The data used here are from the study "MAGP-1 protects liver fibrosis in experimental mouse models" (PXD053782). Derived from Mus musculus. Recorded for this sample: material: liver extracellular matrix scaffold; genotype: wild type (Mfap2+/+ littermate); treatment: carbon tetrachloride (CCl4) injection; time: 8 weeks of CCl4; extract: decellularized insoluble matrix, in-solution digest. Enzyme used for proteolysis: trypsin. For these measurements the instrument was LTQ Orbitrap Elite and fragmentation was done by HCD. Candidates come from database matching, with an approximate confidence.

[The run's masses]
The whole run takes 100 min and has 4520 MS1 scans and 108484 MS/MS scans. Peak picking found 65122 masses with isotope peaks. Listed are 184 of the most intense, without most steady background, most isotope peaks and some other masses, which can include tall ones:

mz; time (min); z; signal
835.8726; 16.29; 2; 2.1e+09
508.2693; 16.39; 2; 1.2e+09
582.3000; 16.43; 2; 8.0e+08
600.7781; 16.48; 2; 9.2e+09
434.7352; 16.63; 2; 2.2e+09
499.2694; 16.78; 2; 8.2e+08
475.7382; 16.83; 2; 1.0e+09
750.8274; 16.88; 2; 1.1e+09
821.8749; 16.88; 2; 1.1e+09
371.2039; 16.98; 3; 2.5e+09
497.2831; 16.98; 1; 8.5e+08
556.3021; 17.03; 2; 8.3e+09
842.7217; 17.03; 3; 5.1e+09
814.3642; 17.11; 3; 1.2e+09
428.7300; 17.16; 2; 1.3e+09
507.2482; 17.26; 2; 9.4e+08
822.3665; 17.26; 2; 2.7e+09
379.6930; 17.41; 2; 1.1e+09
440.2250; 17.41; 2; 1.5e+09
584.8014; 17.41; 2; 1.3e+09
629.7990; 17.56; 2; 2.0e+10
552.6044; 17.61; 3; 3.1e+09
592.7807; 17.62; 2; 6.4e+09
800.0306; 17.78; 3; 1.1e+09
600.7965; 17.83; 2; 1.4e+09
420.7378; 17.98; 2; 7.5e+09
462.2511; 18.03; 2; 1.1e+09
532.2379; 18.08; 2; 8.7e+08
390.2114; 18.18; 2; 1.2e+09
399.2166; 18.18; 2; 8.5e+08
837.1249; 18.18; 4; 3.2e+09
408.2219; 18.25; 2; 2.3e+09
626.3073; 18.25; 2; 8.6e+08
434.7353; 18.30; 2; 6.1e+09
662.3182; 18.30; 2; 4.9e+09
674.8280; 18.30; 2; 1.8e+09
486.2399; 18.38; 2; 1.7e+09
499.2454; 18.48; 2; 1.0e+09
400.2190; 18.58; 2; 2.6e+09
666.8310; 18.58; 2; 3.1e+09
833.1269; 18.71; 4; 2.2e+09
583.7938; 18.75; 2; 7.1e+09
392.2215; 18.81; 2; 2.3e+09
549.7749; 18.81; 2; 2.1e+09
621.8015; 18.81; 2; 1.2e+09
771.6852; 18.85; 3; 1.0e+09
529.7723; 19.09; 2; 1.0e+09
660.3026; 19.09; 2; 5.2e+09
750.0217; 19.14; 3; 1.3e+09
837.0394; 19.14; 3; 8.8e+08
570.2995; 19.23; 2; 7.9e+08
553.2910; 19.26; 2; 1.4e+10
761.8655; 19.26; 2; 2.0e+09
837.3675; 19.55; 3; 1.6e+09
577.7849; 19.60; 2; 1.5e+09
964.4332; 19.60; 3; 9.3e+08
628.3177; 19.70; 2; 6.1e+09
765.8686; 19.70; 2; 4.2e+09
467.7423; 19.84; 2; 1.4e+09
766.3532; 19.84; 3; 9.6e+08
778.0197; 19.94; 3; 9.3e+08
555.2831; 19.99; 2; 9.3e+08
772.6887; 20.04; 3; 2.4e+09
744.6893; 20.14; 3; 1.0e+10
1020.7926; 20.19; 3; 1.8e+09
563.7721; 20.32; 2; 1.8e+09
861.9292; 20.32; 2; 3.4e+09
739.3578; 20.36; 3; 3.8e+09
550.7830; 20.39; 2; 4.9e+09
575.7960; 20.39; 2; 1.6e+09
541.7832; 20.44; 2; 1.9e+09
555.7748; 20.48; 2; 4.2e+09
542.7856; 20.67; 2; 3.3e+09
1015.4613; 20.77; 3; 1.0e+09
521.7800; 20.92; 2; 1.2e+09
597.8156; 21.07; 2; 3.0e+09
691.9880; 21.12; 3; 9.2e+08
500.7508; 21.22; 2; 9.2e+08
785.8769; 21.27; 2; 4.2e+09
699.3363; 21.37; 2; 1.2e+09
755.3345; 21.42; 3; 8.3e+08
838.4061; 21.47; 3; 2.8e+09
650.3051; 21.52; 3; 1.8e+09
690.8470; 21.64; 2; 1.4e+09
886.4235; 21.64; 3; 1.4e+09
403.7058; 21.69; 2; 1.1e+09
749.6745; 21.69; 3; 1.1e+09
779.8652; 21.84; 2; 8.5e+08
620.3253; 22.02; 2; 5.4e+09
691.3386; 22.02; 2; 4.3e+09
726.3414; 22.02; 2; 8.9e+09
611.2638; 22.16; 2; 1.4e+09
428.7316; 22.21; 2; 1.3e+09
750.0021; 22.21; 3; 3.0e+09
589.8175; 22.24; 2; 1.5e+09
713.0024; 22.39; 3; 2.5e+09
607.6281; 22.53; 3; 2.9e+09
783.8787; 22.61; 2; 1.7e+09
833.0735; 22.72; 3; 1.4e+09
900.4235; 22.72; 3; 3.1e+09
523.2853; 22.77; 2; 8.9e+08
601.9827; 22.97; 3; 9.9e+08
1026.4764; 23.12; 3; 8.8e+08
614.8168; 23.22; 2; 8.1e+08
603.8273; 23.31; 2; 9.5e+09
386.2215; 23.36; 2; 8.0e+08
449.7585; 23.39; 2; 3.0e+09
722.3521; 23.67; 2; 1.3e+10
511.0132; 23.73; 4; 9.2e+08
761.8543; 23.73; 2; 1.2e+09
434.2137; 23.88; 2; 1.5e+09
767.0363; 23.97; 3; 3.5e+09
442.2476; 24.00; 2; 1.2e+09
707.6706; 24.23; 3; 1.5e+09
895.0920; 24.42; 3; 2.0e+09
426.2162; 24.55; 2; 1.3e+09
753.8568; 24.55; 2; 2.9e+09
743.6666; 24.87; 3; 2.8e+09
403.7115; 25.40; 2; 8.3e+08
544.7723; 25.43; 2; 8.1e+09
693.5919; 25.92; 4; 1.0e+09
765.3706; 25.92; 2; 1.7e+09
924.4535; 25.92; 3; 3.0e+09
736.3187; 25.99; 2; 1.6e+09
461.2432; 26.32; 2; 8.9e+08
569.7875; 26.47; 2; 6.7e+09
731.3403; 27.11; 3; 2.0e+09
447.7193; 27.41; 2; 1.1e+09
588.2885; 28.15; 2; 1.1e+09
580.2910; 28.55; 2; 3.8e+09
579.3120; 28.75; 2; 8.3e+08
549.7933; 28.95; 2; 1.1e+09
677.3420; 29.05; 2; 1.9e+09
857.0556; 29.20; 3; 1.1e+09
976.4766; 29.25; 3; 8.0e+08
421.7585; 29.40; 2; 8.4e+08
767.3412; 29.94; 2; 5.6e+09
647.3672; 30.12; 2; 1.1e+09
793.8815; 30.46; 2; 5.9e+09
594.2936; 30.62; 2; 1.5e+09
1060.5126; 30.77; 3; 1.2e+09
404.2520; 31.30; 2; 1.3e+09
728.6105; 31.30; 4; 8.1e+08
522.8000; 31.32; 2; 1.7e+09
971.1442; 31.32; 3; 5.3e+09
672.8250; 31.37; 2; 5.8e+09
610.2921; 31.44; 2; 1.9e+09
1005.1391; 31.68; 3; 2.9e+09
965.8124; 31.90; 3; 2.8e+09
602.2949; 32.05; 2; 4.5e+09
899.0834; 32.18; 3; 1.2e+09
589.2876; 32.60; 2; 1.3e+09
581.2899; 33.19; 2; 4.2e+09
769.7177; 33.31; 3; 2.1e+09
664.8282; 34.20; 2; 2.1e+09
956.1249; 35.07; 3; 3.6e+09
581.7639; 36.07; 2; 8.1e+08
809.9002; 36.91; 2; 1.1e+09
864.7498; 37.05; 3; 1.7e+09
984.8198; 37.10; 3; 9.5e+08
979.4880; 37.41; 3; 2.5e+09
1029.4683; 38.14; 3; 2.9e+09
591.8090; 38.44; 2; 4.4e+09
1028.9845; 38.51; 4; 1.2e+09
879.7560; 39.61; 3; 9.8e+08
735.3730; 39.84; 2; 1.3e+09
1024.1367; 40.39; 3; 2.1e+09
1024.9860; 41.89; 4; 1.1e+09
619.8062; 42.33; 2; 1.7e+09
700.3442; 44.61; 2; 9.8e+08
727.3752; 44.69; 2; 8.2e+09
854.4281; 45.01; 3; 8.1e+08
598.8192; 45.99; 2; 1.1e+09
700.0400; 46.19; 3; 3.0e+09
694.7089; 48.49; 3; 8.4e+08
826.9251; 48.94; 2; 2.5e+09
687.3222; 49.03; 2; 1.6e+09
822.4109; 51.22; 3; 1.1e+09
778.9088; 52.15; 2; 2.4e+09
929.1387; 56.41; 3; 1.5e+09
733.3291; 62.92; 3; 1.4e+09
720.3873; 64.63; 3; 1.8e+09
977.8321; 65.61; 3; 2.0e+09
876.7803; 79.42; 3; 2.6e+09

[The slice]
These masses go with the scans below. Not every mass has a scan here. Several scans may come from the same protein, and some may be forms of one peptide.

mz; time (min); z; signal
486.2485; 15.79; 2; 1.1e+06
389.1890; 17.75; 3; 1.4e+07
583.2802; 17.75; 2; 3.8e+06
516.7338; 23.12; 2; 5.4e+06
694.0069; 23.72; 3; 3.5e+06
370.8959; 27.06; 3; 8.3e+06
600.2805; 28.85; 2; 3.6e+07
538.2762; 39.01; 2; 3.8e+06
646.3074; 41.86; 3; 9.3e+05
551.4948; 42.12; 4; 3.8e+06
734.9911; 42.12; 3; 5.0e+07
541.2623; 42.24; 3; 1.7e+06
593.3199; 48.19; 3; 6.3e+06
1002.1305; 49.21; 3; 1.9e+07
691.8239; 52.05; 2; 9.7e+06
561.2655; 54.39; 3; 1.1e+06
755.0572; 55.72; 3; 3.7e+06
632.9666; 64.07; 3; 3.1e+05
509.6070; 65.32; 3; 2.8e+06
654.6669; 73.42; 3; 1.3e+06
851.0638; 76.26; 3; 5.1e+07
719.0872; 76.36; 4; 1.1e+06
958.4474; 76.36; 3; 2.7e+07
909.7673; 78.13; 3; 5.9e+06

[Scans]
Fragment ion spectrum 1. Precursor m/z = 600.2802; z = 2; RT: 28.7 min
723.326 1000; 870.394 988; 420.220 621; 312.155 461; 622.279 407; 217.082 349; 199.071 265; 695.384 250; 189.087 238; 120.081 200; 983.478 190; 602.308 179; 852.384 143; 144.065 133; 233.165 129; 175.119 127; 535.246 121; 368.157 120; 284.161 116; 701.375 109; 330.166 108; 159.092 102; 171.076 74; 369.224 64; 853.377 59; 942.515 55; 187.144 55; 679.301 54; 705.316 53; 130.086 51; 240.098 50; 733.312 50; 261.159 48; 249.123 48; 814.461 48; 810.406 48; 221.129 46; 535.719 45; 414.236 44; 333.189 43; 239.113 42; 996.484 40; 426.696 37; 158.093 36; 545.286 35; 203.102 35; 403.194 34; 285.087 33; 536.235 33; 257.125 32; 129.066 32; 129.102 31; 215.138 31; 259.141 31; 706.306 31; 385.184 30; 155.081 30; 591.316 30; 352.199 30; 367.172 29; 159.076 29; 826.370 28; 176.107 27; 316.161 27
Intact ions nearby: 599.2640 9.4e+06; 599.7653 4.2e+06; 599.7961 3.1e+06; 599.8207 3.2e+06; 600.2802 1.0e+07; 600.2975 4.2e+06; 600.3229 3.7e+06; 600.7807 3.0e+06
Assignment: DTLFTSDSGTR
ID confidence: very high, 99%
Protein: Collagen alpha-1(XIV) chain (Col14a1, Q80X19)
Peak identities: 175.119 is y1 +R; 333.189 is y3 +GT; 420.220 is y4 +S; 535.246 is y5 +D; 622.279 is y6 +S; 723.326 is y7 +T; 870.394 is y8 +F; 983.478 is y9 +L; 217.082 is b2 +DT; 330.166 is b3 +L; 158.093 is y1-NH3; 259.141 is y2-NH3; 316.161 is y3-NH3; 403.194 is y4-NH3; 705.316 is y7-H2O; 706.306 is y7-NH3; 852.384 is y8-H2O; 426.696 is y8-H2O 2+; 199.071 is b2-H2O; 312.155 is b3-H2O; 189.087 is a2; 159.076 is internal-GT; 187.144 is internal-TL-CO; 215.138 is internal-TL; 221.129 is internal-FT-CO; 233.165 is internal-LF-CO; 249.123 is internal-FT; 261.159 is internal-LF; 120.081 is imm. F
Probable second peptide in the scan: QQQLVGPAMAR, charge 2, m/z 599.82; its peaks: 257.125 is b2; 385.184 is b3; 545.286 is y5; 602.308 is y6; 701.375 is y7; 814.461 is y8; 942.515 is y9

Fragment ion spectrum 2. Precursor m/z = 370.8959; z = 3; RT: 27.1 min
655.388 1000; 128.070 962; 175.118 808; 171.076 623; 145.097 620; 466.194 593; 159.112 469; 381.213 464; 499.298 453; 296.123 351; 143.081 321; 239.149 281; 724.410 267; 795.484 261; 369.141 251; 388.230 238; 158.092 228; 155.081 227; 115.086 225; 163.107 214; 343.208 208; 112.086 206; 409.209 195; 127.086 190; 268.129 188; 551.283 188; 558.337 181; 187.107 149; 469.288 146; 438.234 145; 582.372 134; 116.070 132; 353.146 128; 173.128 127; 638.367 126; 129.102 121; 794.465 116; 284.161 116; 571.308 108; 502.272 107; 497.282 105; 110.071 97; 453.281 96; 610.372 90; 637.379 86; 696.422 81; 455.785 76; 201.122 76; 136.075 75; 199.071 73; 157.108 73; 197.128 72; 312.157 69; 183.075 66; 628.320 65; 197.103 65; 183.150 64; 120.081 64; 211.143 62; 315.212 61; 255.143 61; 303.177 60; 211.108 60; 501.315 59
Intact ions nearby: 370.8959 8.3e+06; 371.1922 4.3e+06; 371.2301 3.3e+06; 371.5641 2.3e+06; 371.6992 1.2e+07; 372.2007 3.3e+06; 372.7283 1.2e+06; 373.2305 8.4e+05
Assignment: LSVRPGIGGVR
ID confidence: very high, 99%
Protein: Polymerase delta-interacting protein 3 (Poldip3, Q8BG81)
Peak identities: 175.118 is y1 +R; 388.230 is y4 +GGV; 501.315 is y5 +I; 558.337 is y6 +G; 655.388 is y7 +P; 455.785 is y9 2+ +VR; 499.298 is y10 2+ +S; 201.122 is b2 +LS; 610.372 is b6; 157.108 is y1-H2O; 158.092 is y1-NH3; 638.367 is y7-NH3; 794.465 is y8-NH3; 173.128 is a2; 582.372 is a6; 343.208 is internal-SVR; 112.086 is imm. R-NH3

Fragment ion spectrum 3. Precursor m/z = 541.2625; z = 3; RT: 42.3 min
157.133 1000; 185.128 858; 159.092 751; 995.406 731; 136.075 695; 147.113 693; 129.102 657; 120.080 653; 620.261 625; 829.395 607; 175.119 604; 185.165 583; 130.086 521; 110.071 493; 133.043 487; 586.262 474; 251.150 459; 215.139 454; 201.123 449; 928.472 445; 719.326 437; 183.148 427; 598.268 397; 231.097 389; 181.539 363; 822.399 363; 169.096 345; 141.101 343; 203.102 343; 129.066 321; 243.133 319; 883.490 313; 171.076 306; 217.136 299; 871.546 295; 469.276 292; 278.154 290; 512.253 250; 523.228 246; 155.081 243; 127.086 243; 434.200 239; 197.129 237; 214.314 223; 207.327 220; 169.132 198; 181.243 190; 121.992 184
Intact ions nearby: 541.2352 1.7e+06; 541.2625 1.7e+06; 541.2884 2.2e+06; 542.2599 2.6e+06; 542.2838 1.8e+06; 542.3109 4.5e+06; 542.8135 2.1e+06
Assignment: IALESLGHC(cam)EYAMK
ID confidence: high, 90%
Protein: Granule associated Rac and RHOG effector 1 (Garre1, Q8C5X1)
Peak identities: 147.113 is y1 +K; 278.154 is y2 +M; 512.253 is y4 +YA; 995.406 is y8; 598.268 is y10 2+ +SL; 719.326 is y12 2+ +LE; 185.128 is b2 +IA; 129.102 is y1-H2O; 130.086 is y1-NH3; 157.133 is a2; 110.071 is imm. H; 133.043 is imm. C(cam); 136.075 is imm. Y

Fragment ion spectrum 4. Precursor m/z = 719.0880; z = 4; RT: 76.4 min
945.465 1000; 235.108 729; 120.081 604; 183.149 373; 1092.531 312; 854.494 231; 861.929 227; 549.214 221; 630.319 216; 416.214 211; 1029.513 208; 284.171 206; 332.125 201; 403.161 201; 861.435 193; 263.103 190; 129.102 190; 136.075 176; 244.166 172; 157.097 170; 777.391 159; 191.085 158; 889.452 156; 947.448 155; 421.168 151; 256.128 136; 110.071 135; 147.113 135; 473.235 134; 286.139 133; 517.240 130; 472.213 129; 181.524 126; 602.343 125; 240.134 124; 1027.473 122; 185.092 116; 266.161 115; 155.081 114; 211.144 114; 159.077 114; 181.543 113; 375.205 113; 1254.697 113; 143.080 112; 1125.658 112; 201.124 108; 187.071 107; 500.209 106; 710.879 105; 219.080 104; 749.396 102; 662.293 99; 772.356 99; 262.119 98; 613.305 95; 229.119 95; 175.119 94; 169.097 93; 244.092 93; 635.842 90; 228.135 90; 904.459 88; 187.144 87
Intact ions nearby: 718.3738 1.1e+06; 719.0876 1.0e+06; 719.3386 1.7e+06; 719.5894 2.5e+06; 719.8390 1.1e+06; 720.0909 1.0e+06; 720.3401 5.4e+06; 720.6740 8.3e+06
Assignment: DFSAVEGVSMEPGTFNLFPC(cam)YQIHK
ID confidence: high, 90%
Protein: Collagen alpha-1(XIV) chain (Col14a1, Q80X19)
Peak identities: 147.113 is y1 +K; 284.171 is y2 +H; 945.465 is y7; 473.235 is y7 2+; 1092.531 is y8 +F; 861.435 is y14 2+; 263.103 is b2 +DF; 421.168 is b4 +SA; 129.102 is y1-H2O; 266.161 is y2-H2O; 332.125 is b3-H2O; 403.161 is b4-H2O; 235.108 is a2; 256.128 is internal-PGT; 286.139 is internal-VEG; 375.205 is internal-FNL; 517.240 is internal-PGTFN; 549.214 is internal-PC(cam)YQ; 662.293 is internal-PC(cam)YQI; 110.071 is imm. H; 120.081 is imm. F; 136.075 is imm. Y

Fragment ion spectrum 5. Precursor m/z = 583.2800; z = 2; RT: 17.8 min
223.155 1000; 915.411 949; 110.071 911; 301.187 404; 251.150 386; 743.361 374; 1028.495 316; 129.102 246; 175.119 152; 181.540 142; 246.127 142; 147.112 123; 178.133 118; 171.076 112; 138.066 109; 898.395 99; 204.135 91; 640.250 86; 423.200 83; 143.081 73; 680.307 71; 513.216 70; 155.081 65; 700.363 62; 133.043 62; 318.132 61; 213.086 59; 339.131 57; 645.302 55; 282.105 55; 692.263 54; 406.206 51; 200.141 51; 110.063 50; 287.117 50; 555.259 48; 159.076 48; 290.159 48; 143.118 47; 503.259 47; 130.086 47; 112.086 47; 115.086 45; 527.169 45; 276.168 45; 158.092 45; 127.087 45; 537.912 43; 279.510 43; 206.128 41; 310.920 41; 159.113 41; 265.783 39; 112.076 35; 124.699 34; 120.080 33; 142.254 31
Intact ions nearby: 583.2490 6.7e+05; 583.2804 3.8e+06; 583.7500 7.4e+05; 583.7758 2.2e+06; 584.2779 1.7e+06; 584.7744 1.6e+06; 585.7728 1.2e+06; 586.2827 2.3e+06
Assignment: HIGDGC(cam)HLTR
ID confidence: very high, 99%
Protein: Thiol S-methyltransferase TMT1B (Tmt1b, Q9DD20)
Peak identities: 175.119 is y1 +R; 276.168 is y2 +T; 743.361 is y6; 915.411 is y8 +GD; 1028.495 is y9 +I; 251.150 is b2 +HI; 423.200 is b4 +GD; 640.250 is b6 +GC(cam); 158.092 is y1-NH3; 290.159 is b3-H2O; 223.155 is a2; 110.071 is imm. H; 112.086 is imm. R-NH3; 133.043 is imm. C(cam)

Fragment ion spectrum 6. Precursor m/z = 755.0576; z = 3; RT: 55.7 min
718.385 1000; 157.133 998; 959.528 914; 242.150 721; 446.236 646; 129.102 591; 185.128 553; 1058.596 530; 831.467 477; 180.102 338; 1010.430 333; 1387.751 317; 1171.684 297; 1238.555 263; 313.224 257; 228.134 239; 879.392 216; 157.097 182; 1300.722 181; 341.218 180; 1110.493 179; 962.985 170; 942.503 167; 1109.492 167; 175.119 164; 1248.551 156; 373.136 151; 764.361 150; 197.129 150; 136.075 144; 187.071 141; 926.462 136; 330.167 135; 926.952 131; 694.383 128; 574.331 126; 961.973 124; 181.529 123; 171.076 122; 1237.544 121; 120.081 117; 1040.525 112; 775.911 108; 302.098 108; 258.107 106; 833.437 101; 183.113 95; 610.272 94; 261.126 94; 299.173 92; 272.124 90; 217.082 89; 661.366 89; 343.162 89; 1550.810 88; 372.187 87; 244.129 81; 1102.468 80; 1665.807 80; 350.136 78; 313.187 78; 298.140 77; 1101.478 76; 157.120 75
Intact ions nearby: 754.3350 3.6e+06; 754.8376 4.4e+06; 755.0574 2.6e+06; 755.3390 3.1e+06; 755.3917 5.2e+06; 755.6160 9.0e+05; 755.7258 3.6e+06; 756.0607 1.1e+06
Assignment: AIGVADADYSELVQIGSKPSSR
ID confidence: very high, 99%
Protein: Collagen alpha-1(XIV) chain (Col14a1, Q80X19)
Peak identities: 175.119 is y1 +R; 446.236 is y4 +PSS; 574.331 is y5 +K; 661.366 is y6 +S; 718.385 is y7 +G; 831.467 is y8 +I; 959.528 is y9 +Q; 1058.596 is y10 +V; 1171.684 is y11 +L; 1300.722 is y12 +E; 1387.751 is y13 +S; 694.383 is y13 2+; 1550.810 is y14 +Y; 775.911 is y14 2+; 926.462 is y17 2+ +DAD; 961.973 is y18 2+ +A; 185.128 is b2 +AI; 242.150 is b3 +G; 341.218 is b4 +V; 942.503 is y9-NH3; 157.133 is a2; 313.224 is a4; 129.102 is internal-GV-CO; 157.097 is internal-GV; 187.071 is internal-AD; 217.082 is internal-SE; 228.134 is internal-VQ; 258.107 is internal-ADA; 272.124 is internal-PSS; 299.173 is internal-QIG; 302.098 is internal-DAD; 313.187 is internal-SKP; 330.167 is internal-SEL; 343.162 is internal-GVAD; 350.136 is internal-ADY; 373.136 is internal-ADAD; 136.075 is imm. Y

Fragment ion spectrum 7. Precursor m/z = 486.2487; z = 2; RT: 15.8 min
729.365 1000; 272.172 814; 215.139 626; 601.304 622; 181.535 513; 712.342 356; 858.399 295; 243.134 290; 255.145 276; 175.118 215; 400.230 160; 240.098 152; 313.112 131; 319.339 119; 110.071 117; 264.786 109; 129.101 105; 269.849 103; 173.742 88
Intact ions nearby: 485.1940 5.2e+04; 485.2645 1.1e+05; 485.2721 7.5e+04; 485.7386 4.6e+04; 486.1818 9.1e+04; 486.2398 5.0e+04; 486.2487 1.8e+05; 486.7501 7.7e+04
Assignment: LEQNSQPR
ID confidence: very high, 99%
Protein: C-C motif chemokine 9 (Ccl9, P51670)
Peak identities: 175.118 is y1 +R; 272.172 is y2 +P; 400.230 is y3 +Q; 601.304 is y5 +NS; 729.365 is y6 +Q; 858.399 is y7 +E; 243.134 is b2 +LE; 255.145 is y2-NH3; 712.342 is y6-NH3; 215.139 is a2

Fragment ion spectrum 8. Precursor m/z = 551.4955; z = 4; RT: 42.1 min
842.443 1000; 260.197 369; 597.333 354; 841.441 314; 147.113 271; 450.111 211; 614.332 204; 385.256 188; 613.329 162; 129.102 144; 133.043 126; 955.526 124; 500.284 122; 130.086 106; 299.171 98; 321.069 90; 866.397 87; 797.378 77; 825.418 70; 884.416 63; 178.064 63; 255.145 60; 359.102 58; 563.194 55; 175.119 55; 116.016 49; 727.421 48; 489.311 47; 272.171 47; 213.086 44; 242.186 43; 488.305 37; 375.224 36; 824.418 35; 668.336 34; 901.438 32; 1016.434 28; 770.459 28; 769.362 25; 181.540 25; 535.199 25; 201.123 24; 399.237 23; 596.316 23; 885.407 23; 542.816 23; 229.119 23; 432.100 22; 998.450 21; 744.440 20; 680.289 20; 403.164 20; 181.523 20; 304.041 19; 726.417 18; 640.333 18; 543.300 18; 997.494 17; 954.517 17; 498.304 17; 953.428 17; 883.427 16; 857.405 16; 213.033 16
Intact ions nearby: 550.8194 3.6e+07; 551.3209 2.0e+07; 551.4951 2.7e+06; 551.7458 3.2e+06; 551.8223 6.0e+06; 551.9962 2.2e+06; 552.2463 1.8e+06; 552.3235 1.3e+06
Assignment: C(cam)C(cam)ELPGLRDEESC(cam)PDLPR
ID confidence: very high, 99%
Protein: Collagen alpha-1(XIV) chain (Col14a1, Q80X19)
Peak identities: 175.119 is y1 +R; 272.171 is y2 +P; 385.256 is y3 +L; 500.284 is y4 +D; 597.333 is y5 +P; 299.171 is y5 2+; 321.069 is b2 +C(cam)C(cam); 450.111 is b3 +E; 563.194 is b4 +L; 680.289 is b11 2+; 255.145 is y2-NH3; 432.100 is b3-H2O; 133.043 is a1; 535.199 is a4; 403.164 is internal-C(cam)EL; 668.336 is internal-PGLRDE
Probable second peptide in the scan: RLEVDIDIK, charge 2, m/z 550.82; its peaks: 147.113 is y1; 260.197 is y2; 375.224 is y3; 399.237 is b3; 488.305 is y4; 498.304 is b4; 613.329 is b5; 726.417 is b6; 841.441 is b7

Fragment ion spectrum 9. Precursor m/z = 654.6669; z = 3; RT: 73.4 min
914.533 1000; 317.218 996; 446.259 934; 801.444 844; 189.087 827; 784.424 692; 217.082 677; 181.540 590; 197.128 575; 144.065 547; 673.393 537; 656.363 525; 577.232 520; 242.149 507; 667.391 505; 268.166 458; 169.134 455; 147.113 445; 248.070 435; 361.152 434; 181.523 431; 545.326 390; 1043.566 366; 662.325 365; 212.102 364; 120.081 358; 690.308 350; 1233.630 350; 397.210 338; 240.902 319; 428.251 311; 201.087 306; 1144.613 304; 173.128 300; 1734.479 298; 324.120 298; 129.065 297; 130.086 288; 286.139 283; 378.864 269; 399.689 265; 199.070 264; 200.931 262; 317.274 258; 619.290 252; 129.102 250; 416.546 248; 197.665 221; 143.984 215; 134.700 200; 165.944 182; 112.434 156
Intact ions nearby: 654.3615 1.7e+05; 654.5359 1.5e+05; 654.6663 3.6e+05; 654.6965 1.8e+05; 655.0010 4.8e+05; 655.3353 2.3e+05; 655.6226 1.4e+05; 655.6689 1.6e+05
Assignment: DTSC(cam)LLQTELQQVEGLK
ID confidence: very high, 99%
Protein: RUN and FYVE domain-containing protein 1 (Rufy1, Q8BIJ7)
Peak identities: 147.113 is y1 +K; 317.218 is y3 +GL; 446.259 is y4 +E; 545.326 is y5 +V; 673.393 is y6 +Q; 801.444 is y7 +Q; 914.533 is y8 +L; 1043.566 is y9 +E; 1144.613 is y10 +T; 217.082 is b2 +DT; 577.232 is b5 +SC(cam)L; 690.308 is b6 +L; 129.102 is y1-H2O; 130.086 is y1-NH3; 428.251 is y4-H2O; 656.363 is y6-NH3; 784.424 is y7-NH3; 199.070 is b2-H2O; 189.087 is a2; 242.149 is internal-LQ; 248.070 is internal-SC(cam); 286.139 is internal-VEG; 361.152 is internal-SC(cam)L

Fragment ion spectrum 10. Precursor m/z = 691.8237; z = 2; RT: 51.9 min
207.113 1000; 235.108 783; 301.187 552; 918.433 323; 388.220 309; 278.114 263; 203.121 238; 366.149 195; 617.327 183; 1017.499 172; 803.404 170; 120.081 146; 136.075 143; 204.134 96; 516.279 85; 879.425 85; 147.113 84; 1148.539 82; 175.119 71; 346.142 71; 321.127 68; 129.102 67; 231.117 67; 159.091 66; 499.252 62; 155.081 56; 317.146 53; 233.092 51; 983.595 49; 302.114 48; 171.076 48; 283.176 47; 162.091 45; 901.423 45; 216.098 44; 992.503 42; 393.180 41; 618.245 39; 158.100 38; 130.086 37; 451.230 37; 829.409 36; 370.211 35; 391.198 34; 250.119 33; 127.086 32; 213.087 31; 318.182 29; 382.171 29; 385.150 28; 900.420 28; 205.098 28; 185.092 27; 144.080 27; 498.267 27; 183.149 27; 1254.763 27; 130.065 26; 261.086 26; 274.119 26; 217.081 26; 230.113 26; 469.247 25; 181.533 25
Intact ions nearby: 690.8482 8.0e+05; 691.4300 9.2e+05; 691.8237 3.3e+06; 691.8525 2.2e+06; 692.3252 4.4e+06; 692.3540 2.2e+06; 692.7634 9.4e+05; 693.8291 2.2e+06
Assignment: SFMVN(deam)WTQSPGK
ID confidence: very high, 99%
Protein: Collagen alpha-1(XIV) chain (Col14a1, Q80X19)
Peak identities: 147.113 is y1 +K; 204.134 is y2 +G; 301.187 is y3 +P; 388.220 is y4 +S; 516.279 is y5 +Q; 617.327 is y6 +T; 803.404 is y7 +W; 918.433 is y8 +N(deam); 1017.499 is y9 +V; 1148.539 is y10 +M; 235.108 is b2 +SF; 366.149 is b3 +M; 129.102 is y1-H2O; 130.086 is y1-NH3; 283.176 is y3-H2O; 370.211 is y4-H2O; 498.267 is y5-H2O; 499.252 is y5-NH3; 900.420 is y8-H2O; 207.113 is a2; 127.086 is internal-PG-CO; 155.081 is internal-PG; 185.092 is internal-SP; 203.121 is internal-MV-CO; 216.098 is internal-QS; 230.113 is internal-TQ; 231.117 is internal-MV; 274.119 is internal-N(deam)W-CO; 302.114 is internal-N(deam)W; 317.146 is internal-TQS; 346.142 is internal-MVN(deam); 120.081 is imm. F; 159.091 is imm. W

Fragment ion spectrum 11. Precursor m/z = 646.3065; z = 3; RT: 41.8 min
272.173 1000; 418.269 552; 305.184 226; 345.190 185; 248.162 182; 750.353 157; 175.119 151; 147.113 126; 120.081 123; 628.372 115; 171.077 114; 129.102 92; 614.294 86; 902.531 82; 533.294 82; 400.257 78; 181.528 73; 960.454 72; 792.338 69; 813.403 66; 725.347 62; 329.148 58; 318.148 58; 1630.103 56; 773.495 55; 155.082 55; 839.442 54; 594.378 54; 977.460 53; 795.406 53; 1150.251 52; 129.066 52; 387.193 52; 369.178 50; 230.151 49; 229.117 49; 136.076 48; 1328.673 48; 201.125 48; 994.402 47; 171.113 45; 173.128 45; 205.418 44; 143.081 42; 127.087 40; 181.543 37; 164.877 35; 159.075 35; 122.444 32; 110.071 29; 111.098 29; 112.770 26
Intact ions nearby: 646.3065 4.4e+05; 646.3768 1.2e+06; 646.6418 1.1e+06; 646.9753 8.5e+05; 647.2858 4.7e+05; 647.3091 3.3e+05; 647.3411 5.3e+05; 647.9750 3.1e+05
Assignment: IGADGTQVAM(ox)VQFTDDPR
ID confidence: high, 90%
Protein: Collagen alpha-1(XIV) chain (Col14a1, Q80X19)
Peak identities: 175.119 is y1 +R; 272.173 is y2 +P; 387.193 is y3 +D; 750.353 is y6 +FTD; 977.460 is y8 +VQ; 171.113 is b2 +IG; 813.403 is b9; 960.454 is b10 +M(ox); 725.347 is b8-NH3; 795.406 is b9-H2O; 318.148 is internal-VAM(ox); 120.081 is imm. F

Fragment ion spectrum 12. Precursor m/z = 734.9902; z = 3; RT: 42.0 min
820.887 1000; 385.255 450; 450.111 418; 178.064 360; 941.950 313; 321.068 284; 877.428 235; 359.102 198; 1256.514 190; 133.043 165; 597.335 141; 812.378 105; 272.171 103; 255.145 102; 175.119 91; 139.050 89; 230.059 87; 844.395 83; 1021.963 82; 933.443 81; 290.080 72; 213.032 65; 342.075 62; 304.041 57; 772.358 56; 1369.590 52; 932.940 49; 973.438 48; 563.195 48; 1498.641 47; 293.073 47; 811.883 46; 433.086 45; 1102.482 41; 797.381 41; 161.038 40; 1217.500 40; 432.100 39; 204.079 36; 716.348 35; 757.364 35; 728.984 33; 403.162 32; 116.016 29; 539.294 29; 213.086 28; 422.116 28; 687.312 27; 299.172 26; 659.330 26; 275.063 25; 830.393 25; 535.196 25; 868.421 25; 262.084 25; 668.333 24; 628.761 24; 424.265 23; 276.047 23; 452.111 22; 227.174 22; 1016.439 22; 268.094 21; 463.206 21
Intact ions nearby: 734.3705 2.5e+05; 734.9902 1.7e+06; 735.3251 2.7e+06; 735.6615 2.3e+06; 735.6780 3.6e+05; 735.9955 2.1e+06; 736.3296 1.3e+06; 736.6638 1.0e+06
The same neutral mass as scan 8, in a different charge state and at about the same time. The peaks in common include scan 8's b2, b3, b4, y1, y2, y3, y5 and y5 2+.
Assignment: C(cam)C(cam)ELPGLRDEESC(cam)PDLPR
ID confidence: very high, 99%
Protein: Collagen alpha-1(XIV) chain (Col14a1, Q80X19)
Peak identities: 175.119 is y1 +R; 272.171 is y2 +P; 385.255 is y3 +L; 597.335 is y5 +PD; 299.172 is y5 2+; 757.364 is y6 +C(cam); 844.395 is y7 +S; 973.438 is y8 +E; 1102.482 is y9 +E; 1217.500 is y10 +D; 687.312 is y11 2+ +R; 772.358 is y13 2+ +GL; 820.887 is y14 2+ +P; 877.428 is y15 2+ +L; 941.950 is y16 2+ +E; 1021.963 is y17 2+ +C(cam); 321.068 is b2 +C(cam)C(cam); 450.111 is b3 +E; 563.195 is b4 +L; 255.145 is y2-NH3; 811.883 is y14-H2O 2+; 812.378 is y14-NH3 2+; 868.421 is y15-H2O 2+; 932.940 is y16-H2O 2+; 933.443 is y16-NH3 2+; 432.100 is b3-H2O; 133.043 is a1; 293.073 is a2; 422.116 is a3; 535.196 is a4; 728.984 is parent-H2O 3+; 213.086 is internal-PD; 262.084 is internal-C(cam)E-CO; 290.080 is internal-C(cam)E; 403.162 is internal-C(cam)EL; 424.265 is internal-PGLR; 539.294 is internal-PGLRD; 668.333 is internal-PGLRDE

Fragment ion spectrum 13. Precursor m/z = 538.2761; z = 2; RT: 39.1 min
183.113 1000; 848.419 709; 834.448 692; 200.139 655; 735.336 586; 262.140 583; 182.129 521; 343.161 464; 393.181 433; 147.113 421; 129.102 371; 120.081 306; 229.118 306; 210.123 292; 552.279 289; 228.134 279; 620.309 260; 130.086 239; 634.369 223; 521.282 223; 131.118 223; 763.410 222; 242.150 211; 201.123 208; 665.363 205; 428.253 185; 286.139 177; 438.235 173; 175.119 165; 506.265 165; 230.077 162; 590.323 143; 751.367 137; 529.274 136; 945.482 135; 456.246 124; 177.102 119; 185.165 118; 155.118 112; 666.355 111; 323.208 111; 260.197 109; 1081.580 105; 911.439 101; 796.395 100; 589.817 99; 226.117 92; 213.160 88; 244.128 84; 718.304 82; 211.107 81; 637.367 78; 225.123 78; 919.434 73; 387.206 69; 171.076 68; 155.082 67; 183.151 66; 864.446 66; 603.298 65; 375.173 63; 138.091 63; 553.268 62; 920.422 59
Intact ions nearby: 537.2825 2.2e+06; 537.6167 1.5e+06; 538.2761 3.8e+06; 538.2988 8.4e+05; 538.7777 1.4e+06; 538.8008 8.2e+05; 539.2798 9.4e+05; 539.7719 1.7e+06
Assignment: QVLDNLMDK
ID confidence: very high, 99%
Protein: Ras association (RalGDS/AF-6) and pleckstrin homology domains 1 (Raph1, F2Z3U3)
Peak identities: 147.113 is y1 +K; 262.140 is y2 +D; 393.181 is y3 +M; 506.265 is y4 +L; 620.309 is y5 +N; 735.336 is y6 +D; 848.419 is y7 +L; 228.134 is b2 +QV; 456.246 is b4 +LD; 129.102 is y1-H2O; 130.086 is y1-NH3; 244.128 is y2-H2O; 375.173 is y3-H2O; 718.304 is y6-NH3; 210.123 is b2-H2O; 211.107 is b2-NH3; 323.208 is b3-H2O; 438.235 is b4-H2O; 552.279 is b5-H2O; 553.268 is b5-NH3; 665.363 is b6-H2O; 911.439 is b8-H2O; 200.139 is a2; 428.253 is a4; 529.274 is parent-H2O 2+; 185.165 is internal-VL-CO; 201.123 is internal-LD-CO; 213.160 is internal-VL; 229.118 is internal-LD; 230.077 is internal-DN; 343.161 is internal-LDN
Probable second peptide in the scan: LQAEIFQAR, charge 2, m/z 538.30; its peaks: 175.119 is y1; 242.150 is b2; 521.282 is y4; 634.369 is y5; 763.410 is y6; 834.448 is y7

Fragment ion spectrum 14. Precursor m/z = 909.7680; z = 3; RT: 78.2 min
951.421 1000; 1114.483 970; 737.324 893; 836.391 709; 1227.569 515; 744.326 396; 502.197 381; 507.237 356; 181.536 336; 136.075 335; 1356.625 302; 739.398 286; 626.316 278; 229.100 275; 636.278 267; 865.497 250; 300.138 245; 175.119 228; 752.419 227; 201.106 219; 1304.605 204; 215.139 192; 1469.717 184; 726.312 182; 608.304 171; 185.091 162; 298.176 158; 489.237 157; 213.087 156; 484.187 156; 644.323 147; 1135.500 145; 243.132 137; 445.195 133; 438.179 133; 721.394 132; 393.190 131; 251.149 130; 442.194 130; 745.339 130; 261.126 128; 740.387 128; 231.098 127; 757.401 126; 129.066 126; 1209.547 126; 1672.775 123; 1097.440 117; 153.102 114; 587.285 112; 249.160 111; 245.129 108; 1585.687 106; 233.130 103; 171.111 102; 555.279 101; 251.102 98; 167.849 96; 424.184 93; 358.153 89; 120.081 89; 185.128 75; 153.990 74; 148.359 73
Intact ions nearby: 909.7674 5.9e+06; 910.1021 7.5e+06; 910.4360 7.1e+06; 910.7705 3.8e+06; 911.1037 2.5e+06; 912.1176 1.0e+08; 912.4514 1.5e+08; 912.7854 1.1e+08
Assignment: GAETTLALPMASDLELYDVTENSMR
ID confidence: very high, 99%
Protein: Collagen alpha-1(XIV) chain (Col14a1, Q80X19)
Peak identities: 175.119 is y1 +R; 393.190 is y3 +SM; 507.237 is y4 +N; 636.278 is y5 +E; 737.324 is y6 +T; 836.391 is y7 +V; 951.421 is y8 +D; 1114.483 is y9 +Y; 1227.569 is y10 +L; 129.066 is b2 +GA; 644.323 is b7; 757.401 is b8 +L; 1209.547 is y10-H2O; 442.194 is b5-H2O; 555.279 is b6-H2O; 626.316 is b7-H2O; 739.398 is b8-H2O; 185.128 is internal-LA; 201.106 is internal-PM-CO; 213.087 is internal-ET-H2O; 215.139 is internal-TL; 229.100 is internal-PM; 231.098 is internal-ET; 243.132 is internal-LE; 300.138 is internal-PMA; 445.195 is internal-SDLE; 502.197 is internal-PMASD; 136.075 is imm. Y

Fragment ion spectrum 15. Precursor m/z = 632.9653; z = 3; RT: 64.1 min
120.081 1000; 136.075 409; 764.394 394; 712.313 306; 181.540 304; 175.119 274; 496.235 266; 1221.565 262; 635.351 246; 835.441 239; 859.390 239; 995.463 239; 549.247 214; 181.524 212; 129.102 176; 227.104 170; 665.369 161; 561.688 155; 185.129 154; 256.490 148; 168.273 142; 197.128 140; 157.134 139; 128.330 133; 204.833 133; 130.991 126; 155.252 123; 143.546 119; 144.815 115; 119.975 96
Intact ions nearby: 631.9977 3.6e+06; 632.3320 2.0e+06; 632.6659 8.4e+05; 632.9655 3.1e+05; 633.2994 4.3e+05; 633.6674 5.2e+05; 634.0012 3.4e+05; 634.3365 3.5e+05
Assignment: ALYDNVPEC(cam)AEELAFR
ID confidence: high, 90%
Protein: Enhancer of filamentation 1 (Nedd9, O35177)
Peak identities: 175.119 is y1 +R; 635.351 is y5; 764.394 is y6 +E; 995.463 is y8 +C(cam)A; 1221.565 is y10 +PE; 185.129 is b2 +AL; 157.134 is a2; 197.128 is internal-VP; 227.104 is internal-PE; 120.081 is imm. F; 136.075 is imm. Y

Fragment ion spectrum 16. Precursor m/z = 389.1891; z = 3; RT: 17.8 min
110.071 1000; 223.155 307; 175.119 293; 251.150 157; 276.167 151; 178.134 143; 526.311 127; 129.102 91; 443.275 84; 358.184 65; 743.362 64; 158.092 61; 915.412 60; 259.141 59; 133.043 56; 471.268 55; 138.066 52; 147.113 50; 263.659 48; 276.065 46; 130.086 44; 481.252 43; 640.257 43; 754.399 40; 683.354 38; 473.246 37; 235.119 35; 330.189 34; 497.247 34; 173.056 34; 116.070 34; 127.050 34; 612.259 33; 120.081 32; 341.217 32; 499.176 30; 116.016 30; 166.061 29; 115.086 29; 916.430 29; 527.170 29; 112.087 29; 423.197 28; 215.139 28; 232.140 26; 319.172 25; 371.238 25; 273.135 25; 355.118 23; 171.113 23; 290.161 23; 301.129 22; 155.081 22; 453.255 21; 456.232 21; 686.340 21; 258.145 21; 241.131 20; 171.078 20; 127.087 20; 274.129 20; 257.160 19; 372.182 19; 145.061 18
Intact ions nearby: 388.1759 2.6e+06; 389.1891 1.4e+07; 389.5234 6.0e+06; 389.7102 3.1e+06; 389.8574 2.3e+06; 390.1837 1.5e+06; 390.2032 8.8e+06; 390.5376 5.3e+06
The same neutral mass as scan 5, at another charge and at about the same time. The peaks in common include scan 5's b2, b4, b6, y1, y2, y6 and y8.
Assignment: HIGDGC(cam)HLTR
ID confidence: very high, 99%
Protein: Thiol S-methyltransferase TMT1B (Tmt1b, Q9DD20)
Peak identities: 175.119 is y1 +R; 276.167 is y2 +T; 526.311 is y4 +HL; 263.659 is y4 2+; 686.340 is y5 +C(cam); 743.362 is y6 +G; 372.182 is y6 2+; 915.412 is y8 +GD; 251.150 is b2 +HI; 423.197 is b4 +GD; 640.257 is b6 +GC(cam); 158.092 is y1-NH3; 259.141 is y2-NH3; 371.238 is y3-H2O; 290.161 is b3-H2O; 223.155 is a2; 612.259 is a6; 145.061 is internal-GD-CO; 171.113 is internal-IG; 173.056 is internal-GD; 215.139 is internal-LT; 355.118 is internal-GC(cam)H; 110.071 is imm. H; 112.087 is imm. R-NH3; 133.043 is imm. C(cam)

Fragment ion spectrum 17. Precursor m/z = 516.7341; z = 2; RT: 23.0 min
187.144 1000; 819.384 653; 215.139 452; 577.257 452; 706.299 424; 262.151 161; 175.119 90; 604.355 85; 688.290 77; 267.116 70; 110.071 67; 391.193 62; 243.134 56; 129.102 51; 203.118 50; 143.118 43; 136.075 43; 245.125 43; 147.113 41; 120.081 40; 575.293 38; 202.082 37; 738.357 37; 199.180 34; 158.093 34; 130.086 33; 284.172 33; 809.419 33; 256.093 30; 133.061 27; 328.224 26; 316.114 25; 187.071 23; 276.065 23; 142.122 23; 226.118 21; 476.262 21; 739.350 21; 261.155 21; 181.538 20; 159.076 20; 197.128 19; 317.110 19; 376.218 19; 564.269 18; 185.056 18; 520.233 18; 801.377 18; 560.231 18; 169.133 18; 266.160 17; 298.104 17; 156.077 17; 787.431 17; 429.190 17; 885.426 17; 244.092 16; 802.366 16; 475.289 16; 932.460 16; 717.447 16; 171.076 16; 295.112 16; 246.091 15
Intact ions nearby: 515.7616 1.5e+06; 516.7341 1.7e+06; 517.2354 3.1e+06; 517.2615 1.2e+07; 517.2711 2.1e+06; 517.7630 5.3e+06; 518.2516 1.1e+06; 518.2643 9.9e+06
Assignment: M(ox)FYGSFHK
ID confidence: high, 90%
Protein: Collagen alpha-1(XIV) chain (Col14a1, Q80X19)
Peak identities: 147.113 is y1 +K; 284.172 is y2 +H; 575.293 is y5 +GSF; 738.357 is y6 +Y; 885.426 is y7 +F; 295.112 is b2 +M(ox)F; 129.102 is y1-H2O; 130.086 is y1-NH3; 266.160 is y2-H2O; 267.116 is a2; 110.071 is imm. H; 120.081 is imm. F; 136.075 is imm. Y
Probable second peptide in the scan: TLLEGEESR, charge 2, m/z 517.26; its peaks: 175.119 is y1; 215.139 is b2; 262.151 is y2; 328.224 is b3; 391.193 is y3; 520.233 is y4; 577.257 is y5; 706.299 is y6; 819.384 is y7

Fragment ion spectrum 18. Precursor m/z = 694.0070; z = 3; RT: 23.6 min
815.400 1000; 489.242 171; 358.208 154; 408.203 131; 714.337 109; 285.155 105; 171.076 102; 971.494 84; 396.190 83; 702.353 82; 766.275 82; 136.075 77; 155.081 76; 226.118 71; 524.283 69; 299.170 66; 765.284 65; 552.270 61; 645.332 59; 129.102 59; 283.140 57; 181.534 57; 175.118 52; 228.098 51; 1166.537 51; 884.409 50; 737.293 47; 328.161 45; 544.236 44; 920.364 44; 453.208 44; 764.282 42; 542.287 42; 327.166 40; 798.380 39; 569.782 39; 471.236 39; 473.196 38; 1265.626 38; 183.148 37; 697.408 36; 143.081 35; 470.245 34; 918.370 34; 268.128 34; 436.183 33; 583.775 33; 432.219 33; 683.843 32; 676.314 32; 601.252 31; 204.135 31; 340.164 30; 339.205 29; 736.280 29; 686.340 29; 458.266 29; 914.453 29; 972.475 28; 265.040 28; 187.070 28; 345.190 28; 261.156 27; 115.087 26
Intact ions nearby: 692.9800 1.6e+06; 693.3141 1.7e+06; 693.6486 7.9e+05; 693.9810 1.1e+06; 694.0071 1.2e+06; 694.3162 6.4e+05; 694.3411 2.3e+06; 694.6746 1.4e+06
Assignment: GDKGDAGLP(ox)GPQGVP(ox)GGVGSP(ox)GR
ID confidence: moderate, 75%
Runners-up: none of these [very low, 25%]
Protein: Collagen alpha-1(XIV) chain (Col14a1, Q80X19), if the peptide is right
Peak identities: 175.118 is y1 +R; 345.190 is y3 +P(ox)G; 432.219 is y4 +S; 489.242 is y5 +G; 645.332 is y7 +GV; 702.353 is y8 +G; 815.400 is y9 +P(ox); 408.203 is y9 2+; 914.453 is y10 +V; 971.494 is y11 +G; 683.843 is y15 2+; 473.196 is b5; 544.236 is b6 +A; 601.252 is b7 +G; 714.337 is b8 +L; 884.409 is b10 +P(ox)G; 1166.537 is b13 +PQG; 583.775 is b13 2+; 1265.626 is b14 +V; 328.161 is y3-NH3; 471.236 is y5-H2O; 798.380 is y9-NH3; 283.140 is b3-H2O; 340.164 is b4-H2O; 171.076 is b4-NH3 2+; 228.098 is b5-H2O 2+; 155.081 is internal-GP; 187.070 is internal-DA; 226.118 is internal-PQ; 268.128 is internal-P(ox)GP; 285.155 is internal-QGV; 327.166 is internal-GVP(ox)G; 396.190 is internal-P(ox)GPQ; 453.208 is internal-P(ox)GPQG

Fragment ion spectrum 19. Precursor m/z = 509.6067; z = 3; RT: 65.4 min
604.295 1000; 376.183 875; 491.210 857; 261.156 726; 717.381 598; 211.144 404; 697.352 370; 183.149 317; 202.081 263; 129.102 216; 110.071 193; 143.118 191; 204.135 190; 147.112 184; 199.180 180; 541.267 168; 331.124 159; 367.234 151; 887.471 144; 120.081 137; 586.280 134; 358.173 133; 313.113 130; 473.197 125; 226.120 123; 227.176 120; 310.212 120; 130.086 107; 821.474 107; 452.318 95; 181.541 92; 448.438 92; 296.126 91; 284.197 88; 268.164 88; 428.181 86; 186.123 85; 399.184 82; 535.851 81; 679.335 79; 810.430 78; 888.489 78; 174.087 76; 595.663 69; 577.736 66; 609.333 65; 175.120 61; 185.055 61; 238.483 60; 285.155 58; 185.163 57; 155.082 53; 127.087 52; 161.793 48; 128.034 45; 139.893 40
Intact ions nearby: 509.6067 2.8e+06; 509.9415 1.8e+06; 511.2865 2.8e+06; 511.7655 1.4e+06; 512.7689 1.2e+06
Assignment: NSEPLVGIILDN(deam)GGK
ID confidence: very high, 99%
Protein: Collagen alpha-1(XIV) chain (Col14a1, Q80X19)
Peak identities: 147.112 is y1 +K; 204.135 is y2 +G; 261.156 is y3 +G; 376.183 is y4 +N(deam); 491.210 is y5 +D; 604.295 is y6 +L; 717.381 is y7 +I; 887.471 is y9 +GI; 202.081 is b2 +NS; 331.124 is b3 +E; 428.181 is b4 +P; 541.267 is b5 +L; 697.352 is b7 +VG; 810.430 is b8 +I; 129.102 is y1-H2O; 130.086 is y1-NH3; 186.123 is y2-H2O; 358.173 is y4-H2O; 473.197 is y5-H2O; 586.280 is y6-H2O; 185.055 is b2-NH3; 313.113 is b3-H2O; 679.335 is b7-H2O; 174.087 is a2; 183.149 is internal-PL-CO; 199.180 is internal-II-CO; 211.144 is internal-PL; 227.176 is internal-II; 284.197 is internal-GII; 310.212 is internal-PLV; 367.234 is internal-PLVG

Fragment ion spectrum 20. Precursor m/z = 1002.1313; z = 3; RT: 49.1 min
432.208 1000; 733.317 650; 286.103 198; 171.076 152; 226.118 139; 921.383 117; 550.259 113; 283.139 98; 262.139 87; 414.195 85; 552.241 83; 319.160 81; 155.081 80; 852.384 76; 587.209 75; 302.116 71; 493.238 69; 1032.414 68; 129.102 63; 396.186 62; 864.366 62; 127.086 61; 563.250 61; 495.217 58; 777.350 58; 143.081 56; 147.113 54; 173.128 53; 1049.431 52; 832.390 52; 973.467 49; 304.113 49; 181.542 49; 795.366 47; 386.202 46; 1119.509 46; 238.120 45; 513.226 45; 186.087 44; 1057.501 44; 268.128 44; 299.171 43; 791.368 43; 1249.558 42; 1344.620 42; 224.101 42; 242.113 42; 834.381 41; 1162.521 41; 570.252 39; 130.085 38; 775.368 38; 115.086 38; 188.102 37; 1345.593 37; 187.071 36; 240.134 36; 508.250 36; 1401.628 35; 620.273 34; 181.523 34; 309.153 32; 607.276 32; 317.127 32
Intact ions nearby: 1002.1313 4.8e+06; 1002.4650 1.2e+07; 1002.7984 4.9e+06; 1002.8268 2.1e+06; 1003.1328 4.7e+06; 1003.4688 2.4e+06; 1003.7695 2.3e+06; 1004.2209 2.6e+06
Assignment: GETGPAGPQGPP(ox)GPQGPSGLSIQGMP(ox)GMP(ox)GDK
ID confidence: moderate, 70%
Runners-up: none of these [very low, 30%]
Protein: Collagen alpha-1(XIV) chain (Col14a1, Q80X19), if the peptide is right
Peak identities: 147.113 is y1 +K; 262.139 is y2 +D; 319.160 is y3 +G; 432.208 is y4 +P(ox); 563.250 is y5 +M; 620.273 is y6 +G; 733.317 is y7 +P(ox); 864.366 is y8 +M; 921.383 is y9 +G; 1049.431 is y10 +Q; 1162.521 is y11 +I; 1249.558 is y12 +S; 187.071 is b2 +GE; 513.226 is b6; 570.252 is b7 +G; 795.366 is b9 +PQ; 852.384 is b10 +G; 1119.509 is b13 +PP(ox)G; 1344.620 is b15 +PQ; 1401.628 is b16 +G; 129.102 is y1-H2O; 130.085 is y1-NH3; 414.195 is y4-H2O; 1032.414 is y10-NH3; 1345.593 is y13-NH3; 495.217 is b6-H2O; 552.241 is b7-H2O; 777.350 is b9-H2O; 834.381 is b10-H2O; 127.086 is internal-GP-CO; 143.081 is internal-P(ox)G-CO; 155.081 is internal-GP; 171.076 is internal-P(ox)G; 186.087 is internal-QG; 224.101 is internal-GPS-H2O; 226.118 is internal-PQ; 242.113 is internal-GPS; 268.128 is internal-GPP(ox); 283.139 is internal-GPQ; 286.103 is internal-P(ox)GD; 299.171 is internal-IQG; 302.116 is internal-GMP(ox); 317.127 is internal-QGM; 386.202 is internal-SIQG; 396.186 is internal-QGPP(ox); 493.238 is internal-PQGPP(ox); 508.250 is internal-PAGPQG; 550.259 is internal-PQGPP(ox)G; 587.209 is internal-P(ox)GMP(ox)GD

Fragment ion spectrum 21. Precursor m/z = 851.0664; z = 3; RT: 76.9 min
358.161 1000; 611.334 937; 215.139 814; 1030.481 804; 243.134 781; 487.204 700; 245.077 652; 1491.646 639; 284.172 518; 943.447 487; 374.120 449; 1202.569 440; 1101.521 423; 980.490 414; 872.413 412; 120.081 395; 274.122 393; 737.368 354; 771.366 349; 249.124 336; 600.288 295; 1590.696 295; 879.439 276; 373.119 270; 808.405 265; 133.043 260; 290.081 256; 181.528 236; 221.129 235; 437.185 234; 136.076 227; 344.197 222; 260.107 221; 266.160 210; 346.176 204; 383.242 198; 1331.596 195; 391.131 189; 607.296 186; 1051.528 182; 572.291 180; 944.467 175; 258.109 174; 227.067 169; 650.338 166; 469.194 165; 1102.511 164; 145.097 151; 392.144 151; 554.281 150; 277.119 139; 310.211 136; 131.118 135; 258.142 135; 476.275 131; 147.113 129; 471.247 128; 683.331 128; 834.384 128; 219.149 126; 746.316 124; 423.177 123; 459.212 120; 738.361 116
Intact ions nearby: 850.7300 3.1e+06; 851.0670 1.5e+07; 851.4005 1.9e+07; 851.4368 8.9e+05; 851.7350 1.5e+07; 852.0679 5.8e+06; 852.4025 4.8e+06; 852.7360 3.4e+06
Assignment: IEDELITFVC(cam)ETASATC(cam)PMVHK
ID confidence: very high, 99%
Protein: Collagen alpha-1(XIV) chain (Col14a1, Q80X19)
Peak identities: 147.113 is y1 +K; 284.172 is y2 +H; 383.242 is y3 +V; 611.334 is y5 +PM; 771.366 is y6 +C(cam); 872.413 is y7 +T; 943.447 is y8 +A; 1030.481 is y9 +S; 1101.521 is y10 +A; 1202.569 is y11 +T; 1331.596 is y12 +E; 1491.646 is y13 +C(cam); 746.316 is y13 2+; 1590.696 is y14 +V; 243.134 is b2 +IE; 358.161 is b3 +D; 487.204 is b4 +E; 600.288 is b5 +L; 266.160 is y2-H2O; 469.194 is b4-H2O; 215.139 is a2; 459.212 is a4; 572.291 is a5; 221.129 is internal-TF-CO; 227.067 is internal-ED-H2O; 245.077 is internal-ED; 249.124 is internal-TF; 260.107 is internal-VC(cam); 290.081 is internal-C(cam)E; 373.119 is internal-C(cam)ET-H2O; 374.120 is internal-EDE; 391.131 is internal-C(cam)ET; 471.247 is internal-DELI; 120.081 is imm. F; 133.043 is imm. C(cam)
Probable second peptide in the scan: LC(cam)YVALDFEQEMATAASSSSLEK, charge 3, m/z 850.73; its peaks: 274.122 is b2; 437.185 is b3; 476.275 is y4; 607.296 is b5; 650.338 is y6; 737.368 is y7; 808.405 is y8; 879.439 is y9; 980.490 is y10; 1051.528 is y11

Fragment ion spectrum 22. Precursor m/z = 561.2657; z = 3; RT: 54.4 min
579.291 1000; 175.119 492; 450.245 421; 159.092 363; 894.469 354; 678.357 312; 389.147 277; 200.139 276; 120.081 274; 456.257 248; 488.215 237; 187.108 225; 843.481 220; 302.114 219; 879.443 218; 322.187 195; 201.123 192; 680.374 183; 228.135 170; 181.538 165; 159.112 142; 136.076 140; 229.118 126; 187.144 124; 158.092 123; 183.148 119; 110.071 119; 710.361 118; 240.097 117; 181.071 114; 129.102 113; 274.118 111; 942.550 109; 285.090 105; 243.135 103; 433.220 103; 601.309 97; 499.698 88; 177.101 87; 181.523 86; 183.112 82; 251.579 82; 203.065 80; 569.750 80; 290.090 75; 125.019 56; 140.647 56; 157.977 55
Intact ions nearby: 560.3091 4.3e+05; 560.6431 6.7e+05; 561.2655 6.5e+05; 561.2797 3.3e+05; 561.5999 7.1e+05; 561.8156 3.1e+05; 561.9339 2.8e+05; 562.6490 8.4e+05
Assignment: VSWDISDSNVEQFR
ID confidence: very high, 99%
Protein: Collagen alpha-1(XIV) chain (Col14a1, Q80X19)
Peak identities: 175.119 is y1 +R; 322.187 is y2 +F; 450.245 is y3 +Q; 579.291 is y4 +E; 678.357 is y5 +V; 879.443 is y7 +SN; 187.108 is b2 +VS; 488.215 is b4 +WD; 158.092 is y1-NH3; 433.220 is y3-NH3; 159.112 is a2; 183.112 is internal-IS-H2O; 201.123 is internal-IS; 203.065 is internal-SD; 229.118 is internal-DI; 274.118 is internal-SW; 302.114 is internal-WD; 389.147 is internal-SWD; 120.081 is imm. F; 159.092 is imm. W

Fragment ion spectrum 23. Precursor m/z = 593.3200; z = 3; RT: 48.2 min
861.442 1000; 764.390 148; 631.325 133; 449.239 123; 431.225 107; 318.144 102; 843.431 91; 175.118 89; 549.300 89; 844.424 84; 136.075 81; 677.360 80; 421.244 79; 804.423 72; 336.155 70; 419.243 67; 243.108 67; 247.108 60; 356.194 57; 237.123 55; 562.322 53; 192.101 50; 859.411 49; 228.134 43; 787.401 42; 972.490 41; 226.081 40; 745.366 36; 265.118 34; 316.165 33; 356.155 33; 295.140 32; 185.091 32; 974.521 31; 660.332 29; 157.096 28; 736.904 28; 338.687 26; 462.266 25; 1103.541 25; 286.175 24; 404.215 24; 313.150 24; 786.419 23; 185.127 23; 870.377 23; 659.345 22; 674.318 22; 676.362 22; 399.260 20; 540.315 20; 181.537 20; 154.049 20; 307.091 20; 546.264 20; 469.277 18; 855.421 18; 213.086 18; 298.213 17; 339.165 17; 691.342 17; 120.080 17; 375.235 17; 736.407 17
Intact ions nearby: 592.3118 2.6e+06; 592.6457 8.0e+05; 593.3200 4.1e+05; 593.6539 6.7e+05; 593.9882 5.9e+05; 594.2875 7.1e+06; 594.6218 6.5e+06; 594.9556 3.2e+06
Assignment: YTAILNQIPSQSSSIR
ID confidence: very high, 99%
Protein: Collagen alpha-1(XIV) chain (Col14a1, Q80X19)
Peak identities: 175.118 is y1 +R; 375.235 is y3 +SI; 462.266 is y4 +S; 549.300 is y5 +S; 677.360 is y6 +Q; 764.390 is y7 +S; 861.442 is y8 +P; 431.225 is y8 2+; 974.521 is y9 +I; 265.118 is b2 +YT; 336.155 is b3 +A; 449.239 is b4 +I; 562.322 is b5 +L; 676.362 is b6 +N; 804.423 is b7 +Q; 660.332 is y6-NH3; 843.431 is y8-H2O; 844.424 is y8-NH3; 247.108 is b2-H2O; 318.144 is b3-H2O; 659.345 is b6-NH3; 786.419 is b7-H2O; 787.401 is b7-NH3; 237.123 is a2; 421.244 is a4; 157.096 is internal-PS-CO; 185.091 is internal-PS; 185.127 is internal-AI; 228.134 is internal-LN; 243.108 is internal-NQ; 286.175 is internal-TAI; 295.140 is internal-PSQ-H2O; 298.213 is internal-AIL; 313.150 is internal-PSQ; 356.194 is internal-LNQ; 399.260 is internal-TAIL; 469.277 is internal-ILNQ; 136.075 is imm. Y
Probable second peptide in the scan: NPEISHMLNNPDIMR, charge 3, m/z 594.29; its peaks: 419.243 is y3; 631.325 is y5; 745.366 is y6; 859.411 is y7; 972.490 is y8

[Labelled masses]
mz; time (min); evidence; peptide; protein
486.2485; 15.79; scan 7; LEQNSQPR; Ccl9
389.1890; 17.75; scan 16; HIGDGC(cam)HLTR; Tmt1b
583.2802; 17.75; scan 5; HIGDGC(cam)HLTR; Tmt1b
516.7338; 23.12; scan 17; M(ox)FYGSFHK; Col14a1
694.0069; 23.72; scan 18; GDKGDAGLP(ox)GPQGVP(ox)GGVGSP(ox)GR (uncertain); Col14a1, if the peptide is right
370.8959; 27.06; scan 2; LSVRPGIGGVR; Poldip3
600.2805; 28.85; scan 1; DTLFTSDSGTR; Col14a1
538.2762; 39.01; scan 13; QVLDNLMDK; Raph1
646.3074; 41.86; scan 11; IGADGTQVAM(ox)VQFTDDPR; Col14a1
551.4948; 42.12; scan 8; C(cam)C(cam)ELPGLRDEESC(cam)PDLPR; Col14a1
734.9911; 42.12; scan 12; C(cam)C(cam)ELPGLRDEESC(cam)PDLPR; Col14a1
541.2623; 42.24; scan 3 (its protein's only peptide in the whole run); IALESLGHC(cam)EYAMK; Garre1 (rests on one peptide)
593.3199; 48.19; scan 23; YTAILNQIPSQSSSIR; Col14a1
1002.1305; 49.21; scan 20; GETGPAGPQGPP(ox)GPQGPSGLSIQGMP(ox)GMP(ox)GDK (uncertain); Col14a1, if the peptide is right
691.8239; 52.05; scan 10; SFMVN(deam)WTQSPGK; Col14a1
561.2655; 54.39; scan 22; VSWDISDSNVEQFR; Col14a1
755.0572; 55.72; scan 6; AIGVADADYSELVQIGSKPSSR; Col14a1
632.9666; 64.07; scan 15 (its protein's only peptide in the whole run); ALYDNVPEC(cam)AEELAFR; Nedd9 (rests on one peptide)
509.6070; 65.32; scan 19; NSEPLVGIILDN(deam)GGK; Col14a1
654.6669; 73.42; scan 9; DTSC(cam)LLQTELQQVEGLK; Rufy1
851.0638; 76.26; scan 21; IEDELITFVC(cam)ETASATC(cam)PMVHK; Col14a1
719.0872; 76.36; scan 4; DFSAVEGVSMEPGTFNLFPC(cam)YQIHK; Col14a1
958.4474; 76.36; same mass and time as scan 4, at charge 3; DFSAVEGVSMEPGTFNLFPC(cam)YQIHK; Col14a1
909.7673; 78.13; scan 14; GAETTLALPMASDLELYDVTENSMR; Col14a1

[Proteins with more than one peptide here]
- Scans 1, 4, 6, 8, 10, 11, 12, 14, 17, 19, 21, 22 and 23: 12 peptides of Collagen alpha-1(XIV) chain (Col14a1, Q80X19). These scans cover residues 369-380, 437-461, 754-767, 1066-1083, 1122-1132, 1167-1188, 1202-1223, 1243-1267, 1313-1327, 1353-1360, 1433-1450 and 1636-1651 of its 1797 residues. Scans 18 and 20 may belong here too.